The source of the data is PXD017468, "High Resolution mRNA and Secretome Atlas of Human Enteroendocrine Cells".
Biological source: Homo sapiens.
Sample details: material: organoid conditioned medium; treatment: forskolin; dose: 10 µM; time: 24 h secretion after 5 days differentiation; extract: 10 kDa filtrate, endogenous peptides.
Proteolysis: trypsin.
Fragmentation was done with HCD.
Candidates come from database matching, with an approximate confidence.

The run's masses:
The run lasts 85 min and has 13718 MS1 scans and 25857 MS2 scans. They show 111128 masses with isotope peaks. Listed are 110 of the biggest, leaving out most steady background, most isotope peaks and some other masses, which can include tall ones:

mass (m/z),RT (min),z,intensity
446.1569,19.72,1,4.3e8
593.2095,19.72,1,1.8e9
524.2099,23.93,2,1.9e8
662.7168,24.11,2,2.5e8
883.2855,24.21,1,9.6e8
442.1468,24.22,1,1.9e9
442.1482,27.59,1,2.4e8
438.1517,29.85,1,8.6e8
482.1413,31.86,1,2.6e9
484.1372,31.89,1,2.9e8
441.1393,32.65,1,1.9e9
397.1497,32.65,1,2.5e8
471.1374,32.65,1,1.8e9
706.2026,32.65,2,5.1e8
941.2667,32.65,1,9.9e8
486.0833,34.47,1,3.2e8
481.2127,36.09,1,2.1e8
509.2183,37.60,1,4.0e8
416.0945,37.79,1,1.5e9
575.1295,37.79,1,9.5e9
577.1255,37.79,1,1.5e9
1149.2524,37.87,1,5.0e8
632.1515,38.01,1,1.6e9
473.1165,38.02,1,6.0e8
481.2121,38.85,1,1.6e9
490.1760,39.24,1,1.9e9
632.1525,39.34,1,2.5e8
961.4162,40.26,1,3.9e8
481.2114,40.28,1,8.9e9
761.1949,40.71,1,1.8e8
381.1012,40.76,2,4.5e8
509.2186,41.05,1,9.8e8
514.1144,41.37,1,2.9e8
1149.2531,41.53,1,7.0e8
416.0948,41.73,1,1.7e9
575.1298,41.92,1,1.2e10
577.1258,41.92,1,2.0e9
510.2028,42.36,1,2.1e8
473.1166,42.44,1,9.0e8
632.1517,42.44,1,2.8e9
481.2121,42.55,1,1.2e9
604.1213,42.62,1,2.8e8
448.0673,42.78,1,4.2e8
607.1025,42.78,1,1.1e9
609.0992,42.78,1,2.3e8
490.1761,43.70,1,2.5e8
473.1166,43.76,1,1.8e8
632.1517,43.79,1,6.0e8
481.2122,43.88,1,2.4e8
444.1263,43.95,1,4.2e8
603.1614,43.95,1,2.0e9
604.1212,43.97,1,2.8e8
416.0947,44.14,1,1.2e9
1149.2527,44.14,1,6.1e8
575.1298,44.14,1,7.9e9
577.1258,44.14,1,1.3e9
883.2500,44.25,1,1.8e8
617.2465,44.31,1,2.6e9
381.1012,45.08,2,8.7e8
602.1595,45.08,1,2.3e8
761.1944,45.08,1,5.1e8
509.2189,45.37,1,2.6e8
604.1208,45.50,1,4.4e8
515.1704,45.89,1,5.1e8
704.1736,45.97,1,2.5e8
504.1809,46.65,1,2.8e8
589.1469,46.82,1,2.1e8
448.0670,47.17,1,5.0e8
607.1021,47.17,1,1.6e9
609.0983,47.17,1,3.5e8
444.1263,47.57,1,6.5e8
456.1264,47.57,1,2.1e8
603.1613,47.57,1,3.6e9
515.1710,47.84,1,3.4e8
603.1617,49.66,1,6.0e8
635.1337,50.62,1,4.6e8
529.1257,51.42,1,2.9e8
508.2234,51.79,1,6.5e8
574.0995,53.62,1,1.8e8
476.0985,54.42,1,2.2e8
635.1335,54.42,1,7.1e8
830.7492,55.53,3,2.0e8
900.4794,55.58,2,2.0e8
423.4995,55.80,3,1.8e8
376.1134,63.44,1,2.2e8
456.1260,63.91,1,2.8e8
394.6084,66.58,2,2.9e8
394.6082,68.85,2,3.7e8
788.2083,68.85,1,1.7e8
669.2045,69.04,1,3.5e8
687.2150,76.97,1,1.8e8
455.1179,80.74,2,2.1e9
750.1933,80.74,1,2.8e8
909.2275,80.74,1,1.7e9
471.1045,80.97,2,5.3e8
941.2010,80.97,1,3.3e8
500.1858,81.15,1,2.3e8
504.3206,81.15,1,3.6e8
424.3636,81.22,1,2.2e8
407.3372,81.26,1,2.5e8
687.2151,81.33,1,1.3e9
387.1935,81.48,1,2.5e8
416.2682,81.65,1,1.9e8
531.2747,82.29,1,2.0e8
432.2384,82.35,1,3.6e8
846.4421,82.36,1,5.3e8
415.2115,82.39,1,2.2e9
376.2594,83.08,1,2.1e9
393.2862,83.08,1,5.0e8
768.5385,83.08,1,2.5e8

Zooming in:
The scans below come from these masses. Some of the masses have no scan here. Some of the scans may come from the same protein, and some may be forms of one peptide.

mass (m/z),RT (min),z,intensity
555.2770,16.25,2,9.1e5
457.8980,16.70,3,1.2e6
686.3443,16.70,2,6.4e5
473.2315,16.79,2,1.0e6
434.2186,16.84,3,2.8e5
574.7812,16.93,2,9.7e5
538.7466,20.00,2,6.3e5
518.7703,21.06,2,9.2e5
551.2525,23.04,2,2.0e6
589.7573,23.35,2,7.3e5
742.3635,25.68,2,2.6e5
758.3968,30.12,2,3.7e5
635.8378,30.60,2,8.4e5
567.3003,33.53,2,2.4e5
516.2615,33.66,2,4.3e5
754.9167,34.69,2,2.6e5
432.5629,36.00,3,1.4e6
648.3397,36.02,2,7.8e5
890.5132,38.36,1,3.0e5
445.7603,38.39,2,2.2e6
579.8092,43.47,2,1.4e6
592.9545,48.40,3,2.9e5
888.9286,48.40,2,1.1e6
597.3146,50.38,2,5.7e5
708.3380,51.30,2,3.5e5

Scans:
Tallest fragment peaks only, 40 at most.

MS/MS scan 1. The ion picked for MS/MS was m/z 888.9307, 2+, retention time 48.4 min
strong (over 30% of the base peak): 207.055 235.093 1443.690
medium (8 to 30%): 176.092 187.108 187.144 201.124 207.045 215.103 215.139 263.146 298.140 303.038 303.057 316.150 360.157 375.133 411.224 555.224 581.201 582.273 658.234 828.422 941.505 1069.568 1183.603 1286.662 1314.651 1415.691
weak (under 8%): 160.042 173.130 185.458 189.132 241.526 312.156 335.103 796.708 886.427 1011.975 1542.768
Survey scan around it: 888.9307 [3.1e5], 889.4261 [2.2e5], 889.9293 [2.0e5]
Explained peaks: a2 at 187.108 | b2 at 215.103 | y2 at 235.093 | b3-H2O at 298.140 | b3 at 316.150 | internal-MEV at 360.157 | internal-NME at 375.133 | b4-H2O at 411.224 | b7 at 828.422 | b8 at 941.505 | b9 at 1069.568 | b10 at 1183.603 | a11 at 1286.662 | b11 at 1314.651 | a12 at 1415.691 | b12 at 1443.690 | b13 at 1542.768
Possible identities:
1. DVTLENRLQNMEVTD - near certain, 99%
Source protein: Serine--tRNA ligase, cytoplasmic (SARS1, P49591)

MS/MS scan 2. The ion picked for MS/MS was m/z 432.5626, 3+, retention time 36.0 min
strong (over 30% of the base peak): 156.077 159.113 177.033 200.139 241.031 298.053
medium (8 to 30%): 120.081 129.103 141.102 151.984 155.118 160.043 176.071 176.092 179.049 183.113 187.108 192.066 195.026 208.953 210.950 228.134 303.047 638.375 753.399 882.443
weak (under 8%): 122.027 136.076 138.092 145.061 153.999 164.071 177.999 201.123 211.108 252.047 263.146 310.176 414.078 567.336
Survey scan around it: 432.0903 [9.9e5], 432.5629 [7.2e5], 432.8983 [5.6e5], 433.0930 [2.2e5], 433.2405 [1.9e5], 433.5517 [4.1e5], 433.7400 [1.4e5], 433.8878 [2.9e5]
Explained peaks: y1 at 156.077 | a2 at 200.139 | b2-NH3 at 211.108 | b2 at 228.134 | y5 at 567.336 | y6 at 638.375 | y7 at 753.399 | y8 at 882.443
Possible identities:
1. NLSVEDAARLAH - near certain, 99%
Source protein: Catalase (CAT, P00432, Bos taurus), a common contaminant

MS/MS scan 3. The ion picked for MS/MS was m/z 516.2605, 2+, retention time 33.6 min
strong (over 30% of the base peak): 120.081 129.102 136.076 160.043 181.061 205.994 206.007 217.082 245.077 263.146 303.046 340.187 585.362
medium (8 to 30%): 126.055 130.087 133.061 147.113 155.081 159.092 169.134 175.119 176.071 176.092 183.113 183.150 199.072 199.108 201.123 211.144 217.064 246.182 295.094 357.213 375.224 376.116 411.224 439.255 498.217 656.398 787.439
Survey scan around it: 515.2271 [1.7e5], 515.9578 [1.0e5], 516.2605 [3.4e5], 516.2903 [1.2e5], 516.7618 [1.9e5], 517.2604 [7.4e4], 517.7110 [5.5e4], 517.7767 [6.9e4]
Explained peaks: y1-H2O at 129.102 | y1-NH3 at 130.087 | y1 at 147.113 | a2 at 217.082 | b2 at 245.077 | y2 at 246.182 | internal-PIE at 340.187 | y3-H2O at 357.213 | y3 at 375.224 | b3 at 376.116 | internal-APIE at 411.224 | internal-PIEV at 439.255 | y5 at 585.362 | y6 at 656.398 | y7 at 787.439
Possible identities:
1. DEMAPIEVK - near certain, 99%
Source protein: 3-ketoacyl-CoA thiolase, mitochondrial (ACAA2, P42765)

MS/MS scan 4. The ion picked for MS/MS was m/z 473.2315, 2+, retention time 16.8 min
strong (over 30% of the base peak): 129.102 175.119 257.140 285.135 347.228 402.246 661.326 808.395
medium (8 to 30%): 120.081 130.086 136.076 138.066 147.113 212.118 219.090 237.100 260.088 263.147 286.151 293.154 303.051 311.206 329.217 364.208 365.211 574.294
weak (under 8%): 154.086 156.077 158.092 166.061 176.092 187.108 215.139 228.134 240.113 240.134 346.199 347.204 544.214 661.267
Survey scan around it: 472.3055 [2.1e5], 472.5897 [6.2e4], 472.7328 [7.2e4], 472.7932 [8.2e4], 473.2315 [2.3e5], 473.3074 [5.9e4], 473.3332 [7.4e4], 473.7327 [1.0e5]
Explained peaks: imm F at 120.081 | y1-NH3 at 158.092 | y1 at 175.119 | internal-VQ at 228.134 | a2 at 257.140 | internal-SGD at 260.088 | b2 at 285.135 | y2-NH3 at 286.151 | y3 at 402.246 | b5 at 544.214 | y5 at 574.294 | y6 at 661.326 | y7 at 808.395
Possible identities:
1. HFSGDVQR - near certain, 99%
Source protein: Catalase (CAT, P00432, Bos taurus), a common contaminant

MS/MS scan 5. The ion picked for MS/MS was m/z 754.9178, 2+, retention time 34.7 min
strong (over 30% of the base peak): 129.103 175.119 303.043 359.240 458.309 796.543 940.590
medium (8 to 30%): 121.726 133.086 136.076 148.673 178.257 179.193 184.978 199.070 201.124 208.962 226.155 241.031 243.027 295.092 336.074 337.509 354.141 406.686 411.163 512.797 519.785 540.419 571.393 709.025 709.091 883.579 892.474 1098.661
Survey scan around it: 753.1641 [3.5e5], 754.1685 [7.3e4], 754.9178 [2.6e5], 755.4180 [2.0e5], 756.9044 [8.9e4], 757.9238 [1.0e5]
Explained peaks: y1 at 175.119 | b5 at 354.141 | y3 at 359.240 | b6 at 411.163 | y4 at 458.309 | y5 at 571.393 | y7 at 796.543 | y8 at 883.579 | y9 at 940.590 | y11 at 1098.661
Possible identities:
1. (pyro)-QAGGGGGTGSPKLVALR - near certain, 99%
Source protein: Laminin subunit beta-3 (LAMB3, Q13751)

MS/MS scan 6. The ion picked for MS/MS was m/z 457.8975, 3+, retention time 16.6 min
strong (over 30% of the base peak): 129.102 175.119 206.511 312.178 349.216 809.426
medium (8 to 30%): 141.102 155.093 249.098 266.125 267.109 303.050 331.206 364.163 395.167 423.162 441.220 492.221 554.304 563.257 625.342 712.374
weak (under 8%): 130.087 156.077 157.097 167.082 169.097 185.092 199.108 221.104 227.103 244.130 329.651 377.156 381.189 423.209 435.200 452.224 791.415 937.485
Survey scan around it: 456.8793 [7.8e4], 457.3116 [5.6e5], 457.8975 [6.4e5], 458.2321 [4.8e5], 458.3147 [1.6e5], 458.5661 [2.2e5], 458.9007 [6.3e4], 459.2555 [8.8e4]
Explained peaks: a2 at 141.102 | internal-PS-CO at 157.097 | internal-PS-H2O at 167.082 | b2 at 169.097 | y1 at 175.119 | internal-PS at 185.092 | internal-PE-CO at 199.108 | internal-PE at 227.103 | internal-EH-H2O at 249.098 | internal-HQ at 266.125 | internal-EH at 267.109 | y2 at 312.178 | internal-PEH at 364.163 | internal-EHQ-H2O at 377.156 | internal-EHQ at 395.167 | y3-H2O at 423.209 | b4 at 435.200 | y3 at 441.220 | precursor-NH3+++ at 452.224 | internal-PEHQ at 492.221 | y4 at 554.304 | b5 at 563.257 | y5 at 625.342 | y6 at 712.374 | y7-H2O at 791.415 | y7 at 809.426 | y8 at 937.485
Possible identities:
1. APEHQPSALEHR - near certain, 99%
Source protein: Catalase (CAT, P00432, Bos taurus), a common contaminant

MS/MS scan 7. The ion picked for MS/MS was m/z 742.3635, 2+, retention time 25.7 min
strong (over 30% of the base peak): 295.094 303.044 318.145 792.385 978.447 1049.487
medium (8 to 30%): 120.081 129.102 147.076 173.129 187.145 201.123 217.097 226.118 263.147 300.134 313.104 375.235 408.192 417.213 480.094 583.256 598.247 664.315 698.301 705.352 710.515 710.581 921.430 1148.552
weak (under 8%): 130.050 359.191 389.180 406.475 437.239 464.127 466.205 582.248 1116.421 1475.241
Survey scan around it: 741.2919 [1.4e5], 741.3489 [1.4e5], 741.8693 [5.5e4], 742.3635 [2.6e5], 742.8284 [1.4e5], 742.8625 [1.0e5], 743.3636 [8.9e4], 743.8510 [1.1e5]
Explained peaks: imm F at 120.081 | internal-TV-CO at 173.129 | internal-TV at 201.123 | b2-H2O at 217.097 | b3-H2O at 318.145 | internal-STVA at 359.191 | y3 at 375.235 | b4-H2O at 417.213 | y7 at 705.352 | y8 at 792.385 | y9 at 921.430 | y10 at 978.447 | y11 at 1049.487 | y12 at 1148.552
Possible identities:
1. FSTVAGESGSADTVR - very likely, 90%
Source protein: Catalase (CAT, P00432, Bos taurus), a common contaminant

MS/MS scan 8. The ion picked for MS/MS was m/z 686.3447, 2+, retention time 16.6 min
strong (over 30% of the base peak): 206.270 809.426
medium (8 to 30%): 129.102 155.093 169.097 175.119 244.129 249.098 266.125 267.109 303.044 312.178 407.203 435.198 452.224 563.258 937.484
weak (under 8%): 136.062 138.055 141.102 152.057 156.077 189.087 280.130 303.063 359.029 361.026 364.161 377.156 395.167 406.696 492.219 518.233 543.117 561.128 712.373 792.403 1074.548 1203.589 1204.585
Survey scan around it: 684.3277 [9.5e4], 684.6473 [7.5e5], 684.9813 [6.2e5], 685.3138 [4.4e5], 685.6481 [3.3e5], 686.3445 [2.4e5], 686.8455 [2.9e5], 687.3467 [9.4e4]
The same neutral mass as scan 6, in a different charge state and at about the same time. The peaks in common include scan 6's b2, b4, b5, y1, y2, y6, y7 and y8.
Explained peaks: a2 at 141.102 | b2 at 169.097 | y1 at 175.119 | internal-EH-H2O at 249.098 | internal-HQ at 266.125 | internal-EH at 267.109 | b3-H2O at 280.130 | y2 at 312.178 | internal-PEH at 364.161 | internal-EHQ-H2O at 377.156 | internal-EHQ at 395.167 | a4 at 407.203 | b4 at 435.198 | internal-PEHQ at 492.219 | b5 at 563.258 | y6 at 712.373 | y7-NH3 at 792.403 | y7 at 809.426 | y8 at 937.484 | y9 at 1074.548 | y10 at 1203.589 | y10 iso1 at 1204.585
Possible identities:
1. APEHQPSALEHR - near certain, 99%
Source protein: Catalase (CAT, P00432, Bos taurus), a common contaminant

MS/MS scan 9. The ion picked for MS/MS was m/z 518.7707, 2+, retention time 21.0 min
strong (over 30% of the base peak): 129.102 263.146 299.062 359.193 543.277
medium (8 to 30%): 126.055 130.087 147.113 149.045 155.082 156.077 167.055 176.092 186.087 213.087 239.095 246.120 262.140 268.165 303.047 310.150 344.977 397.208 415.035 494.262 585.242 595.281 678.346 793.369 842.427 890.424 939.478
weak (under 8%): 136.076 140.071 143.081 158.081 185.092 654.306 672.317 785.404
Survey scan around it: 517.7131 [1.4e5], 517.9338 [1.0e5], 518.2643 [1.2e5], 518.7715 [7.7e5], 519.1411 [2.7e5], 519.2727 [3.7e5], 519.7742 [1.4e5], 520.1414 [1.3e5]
Explained peaks: y1-H2O at 129.102 | y1-NH3 at 130.087 | y1 at 147.113 | y2 at 262.140 | internal-PGI at 268.165 | y3 at 359.193 | internal-PGIE at 397.208 | b5 at 494.262 | y5 at 543.277 | y6-H2O at 654.306 | y6 at 672.317 | b7 at 678.346 | y7 at 785.404 | y8 at 842.427 | b9 at 890.424 | y9 at 939.478
Possible identities:
1. PPGIEPSPDK - near certain, 99%
Source protein: Catalase (CAT, P00432, Bos taurus), a common contaminant

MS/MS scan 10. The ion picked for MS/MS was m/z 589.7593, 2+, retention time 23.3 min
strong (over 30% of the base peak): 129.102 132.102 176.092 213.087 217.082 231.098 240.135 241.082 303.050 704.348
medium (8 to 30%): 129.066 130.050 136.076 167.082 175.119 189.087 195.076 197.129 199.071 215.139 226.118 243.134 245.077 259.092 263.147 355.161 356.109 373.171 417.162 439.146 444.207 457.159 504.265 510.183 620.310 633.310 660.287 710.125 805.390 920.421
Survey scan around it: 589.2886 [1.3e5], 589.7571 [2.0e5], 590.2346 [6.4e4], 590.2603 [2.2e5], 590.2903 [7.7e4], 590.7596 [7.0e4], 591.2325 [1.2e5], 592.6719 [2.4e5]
Explained peaks: y1 at 132.102 | a2 at 231.098 | b2-H2O at 241.082 | y2-H2O at 243.134 | b2 at 259.092 | internal-EKD-H2O at 355.161 | b3-H2O at 356.109 | internal-EKD at 373.171 | internal-EDTA at 417.162 | internal-AEKD at 444.207 | b4-H2O at 457.159 | y4 at 504.265 | y5 at 633.310 | y6 at 704.348 | y7 at 805.390 | y8 at 920.421
Possible identities:
1. EEDTAEKDEL - near certain, 99%
Source protein: Endoplasmic reticulum chaperone BiP (HSPA5, P11021)

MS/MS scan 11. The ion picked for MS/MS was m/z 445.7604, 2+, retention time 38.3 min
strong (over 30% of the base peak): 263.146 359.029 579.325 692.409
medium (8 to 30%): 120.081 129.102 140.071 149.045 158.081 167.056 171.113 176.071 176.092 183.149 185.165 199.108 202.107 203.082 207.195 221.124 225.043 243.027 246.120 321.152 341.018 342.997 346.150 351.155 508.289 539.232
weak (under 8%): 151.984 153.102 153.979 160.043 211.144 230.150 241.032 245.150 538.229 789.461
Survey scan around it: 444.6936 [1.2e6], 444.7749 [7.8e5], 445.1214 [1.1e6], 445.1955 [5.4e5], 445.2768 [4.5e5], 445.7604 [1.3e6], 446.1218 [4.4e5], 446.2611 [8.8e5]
Explained peaks: imm F at 120.081 | a2 at 171.113 | b2 at 199.108 | y4 at 508.289 | y5 at 579.325 | y6 at 692.409 | y7 at 789.461
Possible identities:
1. TPIAVRFS - near certain, 99%
Source protein: Catalase (CAT, P00432, Bos taurus), a common contaminant

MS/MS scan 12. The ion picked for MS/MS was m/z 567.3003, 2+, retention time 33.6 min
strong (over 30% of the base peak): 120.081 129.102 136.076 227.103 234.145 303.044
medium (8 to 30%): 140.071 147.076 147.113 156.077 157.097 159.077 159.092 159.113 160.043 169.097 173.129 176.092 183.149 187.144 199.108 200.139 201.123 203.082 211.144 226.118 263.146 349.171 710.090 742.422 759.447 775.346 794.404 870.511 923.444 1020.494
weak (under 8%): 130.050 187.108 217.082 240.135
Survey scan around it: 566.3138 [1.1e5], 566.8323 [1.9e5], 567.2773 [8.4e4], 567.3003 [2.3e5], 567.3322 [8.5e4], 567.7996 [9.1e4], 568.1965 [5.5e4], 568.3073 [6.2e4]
Explained peaks: imm F at 120.081 | y1-H2O at 129.102 | y1 at 147.113 | a2 at 183.149 | b2 at 211.144 | y2 at 234.145 | y3 at 349.171 | y7 at 794.404 | y8 at 923.444 | y9 at 1020.494
Possible identities:
1. IPEGQFIDSK - near certain, 99%
Source protein: Myosin-2 (MYH2, Q9UKX2) (or a close relative)

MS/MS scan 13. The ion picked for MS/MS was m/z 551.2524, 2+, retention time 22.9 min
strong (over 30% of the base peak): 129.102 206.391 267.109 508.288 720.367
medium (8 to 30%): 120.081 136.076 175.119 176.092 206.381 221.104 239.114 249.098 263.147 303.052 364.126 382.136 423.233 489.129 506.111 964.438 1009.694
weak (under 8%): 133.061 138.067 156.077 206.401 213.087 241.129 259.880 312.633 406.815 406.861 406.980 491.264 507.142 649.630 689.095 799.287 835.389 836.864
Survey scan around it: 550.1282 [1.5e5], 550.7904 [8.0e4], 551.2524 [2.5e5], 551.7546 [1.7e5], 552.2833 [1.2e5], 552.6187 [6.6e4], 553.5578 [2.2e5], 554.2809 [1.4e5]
Explained peaks: imm Y at 136.076 | y1 at 175.119 | internal-DP at 213.087 | a2 at 239.114 | b2-H2O at 249.098 | b2 at 267.109 | b3-H2O at 364.126 | b3 at 382.136 | y4-NH3 at 491.264 | y4 at 508.288 | y6 at 720.367 | y7 at 835.389 | y8 at 964.438
Possible identities:
1. HEDPDYGLR - near certain, 99%
Source protein: Catalase (CAT, P00432, Bos taurus), a common contaminant

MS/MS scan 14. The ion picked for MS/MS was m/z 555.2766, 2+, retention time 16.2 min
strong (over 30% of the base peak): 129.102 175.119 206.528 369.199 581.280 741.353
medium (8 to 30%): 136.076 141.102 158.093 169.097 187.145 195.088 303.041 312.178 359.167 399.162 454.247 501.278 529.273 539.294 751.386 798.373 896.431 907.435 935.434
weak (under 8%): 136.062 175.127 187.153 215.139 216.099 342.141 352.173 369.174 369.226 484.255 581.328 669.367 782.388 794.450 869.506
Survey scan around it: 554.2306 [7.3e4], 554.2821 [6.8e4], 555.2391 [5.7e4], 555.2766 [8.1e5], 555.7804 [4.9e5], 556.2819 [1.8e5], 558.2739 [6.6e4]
Explained peaks: y1-NH3 at 158.093 | y1 at 175.119 | internal-GH at 195.088 | y2 at 312.178 | b3-NH3 at 342.141 | y3-NH3 at 352.173 | b3 at 359.167 | y3 at 369.199 | b4-NH3 at 399.162 | y8++ at 454.247 | a5 at 501.278 | b5 at 529.273 | y5 at 581.280 | b7 at 741.353 | y7 at 751.386 | b8 at 798.373 | a9 at 907.435 | b9 at 935.434
Possible identities:
1. SDRGIPDGHR - near certain, 99%
Source protein: Catalase (CAT, P00432, Bos taurus), a common contaminant

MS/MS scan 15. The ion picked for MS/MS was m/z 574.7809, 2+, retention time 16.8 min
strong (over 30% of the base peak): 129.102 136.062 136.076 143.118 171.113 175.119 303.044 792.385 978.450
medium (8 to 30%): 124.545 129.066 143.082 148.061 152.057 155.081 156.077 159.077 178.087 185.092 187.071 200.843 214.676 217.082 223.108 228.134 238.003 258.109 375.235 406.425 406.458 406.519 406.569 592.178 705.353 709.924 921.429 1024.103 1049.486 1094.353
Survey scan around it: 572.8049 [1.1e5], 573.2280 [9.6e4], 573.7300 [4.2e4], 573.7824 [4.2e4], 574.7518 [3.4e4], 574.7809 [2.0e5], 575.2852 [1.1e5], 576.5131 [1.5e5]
Relative to scan 7, this peptide measures about 335.17 Da lighter. Recurring here: scan 7's y3, y7, y8, y9, y10 and y11.
Explained peaks: internal-AG at 129.066 | a2 at 143.118 | internal-SA at 159.077 | b2 at 171.113 | y1 at 175.119 | internal-GE at 187.071 | internal-ES at 217.082 | b3 at 228.134 | internal-AGE at 258.109 | y3 at 375.235 | y7 at 705.353 | y8 at 792.385 | y9 at 921.429 | y10 at 978.450 | y11 at 1049.486
Possible identities:
1. VAGESGSADTVR - near certain, 99%
Source protein: Catalase (CAT, P00432, Bos taurus), a common contaminant

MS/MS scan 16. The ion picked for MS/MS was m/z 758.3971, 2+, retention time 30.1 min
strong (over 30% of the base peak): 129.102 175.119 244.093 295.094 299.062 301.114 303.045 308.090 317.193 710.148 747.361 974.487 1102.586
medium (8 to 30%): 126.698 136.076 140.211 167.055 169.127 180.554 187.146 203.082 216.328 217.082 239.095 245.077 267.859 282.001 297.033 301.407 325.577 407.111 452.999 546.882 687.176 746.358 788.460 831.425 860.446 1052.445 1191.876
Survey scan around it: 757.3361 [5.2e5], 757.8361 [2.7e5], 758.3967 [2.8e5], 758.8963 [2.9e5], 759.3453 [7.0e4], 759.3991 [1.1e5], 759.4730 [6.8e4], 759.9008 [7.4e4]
Explained peaks: y1 at 175.119 | b2 at 244.093 | b3 at 301.114 | y3 at 317.193 | y7 at 747.361 | y8 at 860.446 | y9 at 974.487 | y10 at 1102.586
Possible identities:
1. DQGIKNLSVEDAAR - near certain, 99%
Source protein: Catalase (CAT, P00432, Bos taurus), a common contaminant

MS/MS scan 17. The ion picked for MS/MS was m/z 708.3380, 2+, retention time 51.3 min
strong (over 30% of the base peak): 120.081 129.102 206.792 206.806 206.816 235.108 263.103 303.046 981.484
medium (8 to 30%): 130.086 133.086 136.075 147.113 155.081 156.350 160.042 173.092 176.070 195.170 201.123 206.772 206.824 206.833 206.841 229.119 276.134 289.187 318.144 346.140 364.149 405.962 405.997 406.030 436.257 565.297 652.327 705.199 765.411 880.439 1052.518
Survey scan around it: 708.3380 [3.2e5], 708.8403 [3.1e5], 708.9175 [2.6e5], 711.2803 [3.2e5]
Explained peaks: imm F at 120.081 | y1-H2O at 129.102 | y1-NH3 at 130.086 | y1 at 147.113 | internal-TA-H2O at 155.081 | internal-TA at 173.092 | y2-NH3 at 201.123 | internal-DL at 229.119 | a2 at 235.108 | b2 at 263.103 | y3 at 289.187 | b3-H2O at 346.140 | b3 at 364.149 | y4 at 436.257 | y5 at 565.297 | y6 at 652.327 | y7 at 765.411 | y8 at 880.439 | y9 at 981.484 | y10 at 1052.518
Possible identities:
1. DFTATDLSEFAAK - near certain, 99%
Source protein: 3-ketoacyl-CoA thiolase, mitochondrial (ACAA2, P42765)

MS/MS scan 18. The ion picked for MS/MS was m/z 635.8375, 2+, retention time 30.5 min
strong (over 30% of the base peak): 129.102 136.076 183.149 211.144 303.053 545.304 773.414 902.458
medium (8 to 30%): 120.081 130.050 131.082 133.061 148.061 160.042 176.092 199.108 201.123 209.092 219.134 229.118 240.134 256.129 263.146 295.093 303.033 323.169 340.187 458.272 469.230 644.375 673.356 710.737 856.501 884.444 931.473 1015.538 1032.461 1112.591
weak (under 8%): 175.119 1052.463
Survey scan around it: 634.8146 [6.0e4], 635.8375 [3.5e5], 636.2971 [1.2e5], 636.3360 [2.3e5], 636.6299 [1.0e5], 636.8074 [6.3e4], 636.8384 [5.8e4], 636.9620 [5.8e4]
Explained peaks: a2 at 131.082 | y1 at 175.119 | b3 at 256.129 | internal-PIE at 340.187 | y4 at 458.272 | internal-PIEE at 469.230 | y5 at 545.304 | y6 at 644.375 | y7 at 773.414 | y8-H2O at 884.444 | y8 at 902.458 | y9 at 1015.538 | y10 at 1112.591
Possible identities:
1. SAPIEEVSPVSR - near certain, 99%
Source protein: Epidermal growth factor receptor kinase substrate 8-like protein 2 (EPS8L2, Q9H6S3)

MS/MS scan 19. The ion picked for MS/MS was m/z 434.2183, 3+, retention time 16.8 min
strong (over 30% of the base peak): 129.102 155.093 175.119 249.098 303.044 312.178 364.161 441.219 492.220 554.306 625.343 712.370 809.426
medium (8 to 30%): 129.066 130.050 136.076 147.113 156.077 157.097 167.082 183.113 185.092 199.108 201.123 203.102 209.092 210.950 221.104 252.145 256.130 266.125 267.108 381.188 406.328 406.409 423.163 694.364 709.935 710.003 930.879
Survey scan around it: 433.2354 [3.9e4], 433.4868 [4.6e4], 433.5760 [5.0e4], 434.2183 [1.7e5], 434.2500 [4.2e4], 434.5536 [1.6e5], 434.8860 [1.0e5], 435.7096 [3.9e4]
Compared with scan 6, this peptide measures about 71.04 Da lighter. The peaks in common include that scan's y1, y2, y3, y4, y5, y6 and y7. Moved by the same mass: that scan's b4 to 364.161 (b3 here), b5 to 492.220 (b4 here).
Explained peaks: internal-PS-CO at 157.097 | internal-PS-H2O at 167.082 | y1 at 175.119 | internal-PS at 185.092 | a2 at 199.108 | b2-H2O at 209.092 | internal-EH-H2O at 249.098 | internal-PSA at 256.130 | internal-HQ at 266.125 | internal-EH at 267.108 | y2 at 312.178 | b3 at 364.161 | y3 at 441.219 | b4 at 492.220 | y4 at 554.306 | y5 at 625.343 | y6-H2O at 694.364 | y6 at 712.370 | y7 at 809.426
Possible identities:
1. PEHQPSALEHR - near certain, 99%
Source protein: Catalase (CAT, P00432, Bos taurus), a common contaminant

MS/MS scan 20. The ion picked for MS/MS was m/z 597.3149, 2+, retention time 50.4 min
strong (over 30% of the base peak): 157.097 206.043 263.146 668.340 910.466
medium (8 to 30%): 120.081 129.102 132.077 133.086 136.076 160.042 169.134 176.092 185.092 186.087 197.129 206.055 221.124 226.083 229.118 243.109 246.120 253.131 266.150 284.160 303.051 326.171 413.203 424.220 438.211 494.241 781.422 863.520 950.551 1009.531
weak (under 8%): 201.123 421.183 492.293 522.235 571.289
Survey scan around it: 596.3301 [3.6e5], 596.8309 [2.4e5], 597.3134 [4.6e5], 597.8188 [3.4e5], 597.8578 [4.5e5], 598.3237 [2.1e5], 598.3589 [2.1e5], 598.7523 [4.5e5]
Explained peaks: imm F at 120.081 | y1-H2O at 129.102 | imm Y at 136.076 | a2 at 157.097 | b2 at 185.092 | b3-H2O at 266.150 | b3 at 284.160 | internal-PVE at 326.171 | b4 at 413.203 | y4 at 424.220 | internal-PFGGY at 522.235 | y5 at 571.289 | y6 at 668.340 | y7 at 781.422 | y8 at 910.466 | y9 at 1009.531
Possible identities:
1. SPVELPFGGYK - near certain, 99%
Source protein: 4-trimethylaminobutyraldehyde dehydrogenase (ALDH9A1, P49189)

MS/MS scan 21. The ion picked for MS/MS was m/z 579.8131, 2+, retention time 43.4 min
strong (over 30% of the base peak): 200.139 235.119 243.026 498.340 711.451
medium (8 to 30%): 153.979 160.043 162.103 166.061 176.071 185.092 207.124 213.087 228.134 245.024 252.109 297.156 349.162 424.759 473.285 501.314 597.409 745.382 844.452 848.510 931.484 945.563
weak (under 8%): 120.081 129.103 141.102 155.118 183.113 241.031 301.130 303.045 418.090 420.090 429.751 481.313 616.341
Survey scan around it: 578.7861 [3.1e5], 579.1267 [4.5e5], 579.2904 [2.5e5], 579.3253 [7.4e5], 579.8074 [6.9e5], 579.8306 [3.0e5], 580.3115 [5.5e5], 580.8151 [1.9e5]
Compared with scan 2, this peptide measures about 137.05 Da lighter. Shared peaks include scan 2's b2. Moved by the same mass: scan 2's y6 to 501.314 (y5 here), y7 to 616.341 (y6 here), y8 to 745.382 (y7 here).
Explained peaks: a2 at 200.139 | b2 at 228.134 | b3-H2O at 297.156 | y5 at 501.314 | y6 at 616.341 | y7 at 745.382 | y8 at 844.452 | y9 at 931.484
Possible identities:
1. NLSVEDAARLA - near certain, 99%
Source protein: Catalase (CAT, P00432, Bos taurus), a common contaminant

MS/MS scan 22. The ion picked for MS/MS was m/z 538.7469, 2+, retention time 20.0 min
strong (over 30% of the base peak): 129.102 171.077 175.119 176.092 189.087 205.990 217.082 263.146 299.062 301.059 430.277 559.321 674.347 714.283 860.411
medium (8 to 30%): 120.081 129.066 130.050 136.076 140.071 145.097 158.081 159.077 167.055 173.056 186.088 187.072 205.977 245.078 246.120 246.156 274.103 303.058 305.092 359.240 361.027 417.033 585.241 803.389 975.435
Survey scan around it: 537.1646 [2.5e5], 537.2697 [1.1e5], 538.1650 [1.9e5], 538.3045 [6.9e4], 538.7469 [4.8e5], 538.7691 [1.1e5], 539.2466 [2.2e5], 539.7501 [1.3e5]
Explained peaks: y1 at 175.119 | a2 at 189.087 | b2 at 217.082 | y2 at 246.156 | b3 at 274.103 | y3 at 359.240 | y4 at 430.277 | y5 at 559.321 | y6 at 674.347 | y7 at 803.389 | y8 at 860.411 | y9 at 975.435
Possible identities:
1. TDGEDEALAR - near certain, 99%
Source protein: Beta-1,3-N-acetylglucosaminyltransferase lunatic fringe (LFNG, Q8NES3)

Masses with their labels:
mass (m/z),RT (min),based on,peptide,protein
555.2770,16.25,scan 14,SDRGIPDGHR,"CAT of Bos taurus, a contaminant"
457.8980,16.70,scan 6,APEHQPSALEHR,"CAT of Bos taurus, a contaminant"
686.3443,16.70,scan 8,APEHQPSALEHR,"CAT of Bos taurus, a contaminant"
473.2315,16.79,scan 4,HFSGDVQR,"CAT of Bos taurus, a contaminant"
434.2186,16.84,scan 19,PEHQPSALEHR,"CAT of Bos taurus, a contaminant"
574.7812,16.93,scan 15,VAGESGSADTVR,"CAT of Bos taurus, a contaminant"
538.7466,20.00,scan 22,TDGEDEALAR,LFNG
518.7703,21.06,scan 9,PPGIEPSPDK,"CAT of Bos taurus, a contaminant"
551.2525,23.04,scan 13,HEDPDYGLR,"CAT of Bos taurus, a contaminant"
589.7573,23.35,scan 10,EEDTAEKDEL,HSPA5
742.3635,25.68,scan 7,FSTVAGESGSADTVR,"CAT of Bos taurus, a contaminant"
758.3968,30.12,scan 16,DQGIKNLSVEDAAR,"CAT of Bos taurus, a contaminant"
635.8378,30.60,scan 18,SAPIEEVSPVSR,EPS8L2
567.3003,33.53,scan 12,IPEGQFIDSK,MYH2 (or a close relative)
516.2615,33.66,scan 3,DEMAPIEVK,ACAA2
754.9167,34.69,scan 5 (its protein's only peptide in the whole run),(pyro)-QAGGGGGTGSPKLVALR,LAMB3 (rests on one peptide)
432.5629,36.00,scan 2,NLSVEDAARLAH,"CAT of Bos taurus, a contaminant"
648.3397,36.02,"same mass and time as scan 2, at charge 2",NLSVEDAARLAH,"CAT of Bos taurus, a contaminant"
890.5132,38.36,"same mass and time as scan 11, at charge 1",TPIAVRFS,"CAT of Bos taurus, a contaminant"
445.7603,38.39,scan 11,TPIAVRFS,"CAT of Bos taurus, a contaminant"
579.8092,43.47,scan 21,NLSVEDAARLA,"CAT of Bos taurus, a contaminant"
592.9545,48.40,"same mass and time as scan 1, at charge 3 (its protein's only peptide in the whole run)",DVTLENRLQNMEVTD,SARS1 (rests on one peptide)
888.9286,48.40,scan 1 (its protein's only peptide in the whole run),DVTLENRLQNMEVTD,SARS1 (rests on one peptide)
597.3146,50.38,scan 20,SPVELPFGGYK,ALDH9A1
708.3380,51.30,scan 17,DFTATDLSEFAAK,ACAA2

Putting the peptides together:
- Scans 2, 4, 6, 7, 8, 9, 11, 13, 14, 15, 16, 19 and 21: 12 peptides of Catalase (CAT, P00432, Bos taurus), a common contaminant. These scans cover residues 107-127, 201-210, 239-263, 340-349, 411-422 and 424-431 of its 527 residues.
- Scans 3 and 17: 2 peptides of 3-ketoacyl-CoA thiolase, mitochondrial (ACAA2, P42765). These scans cover residues 26-38 and 201-209 of its 397 residues.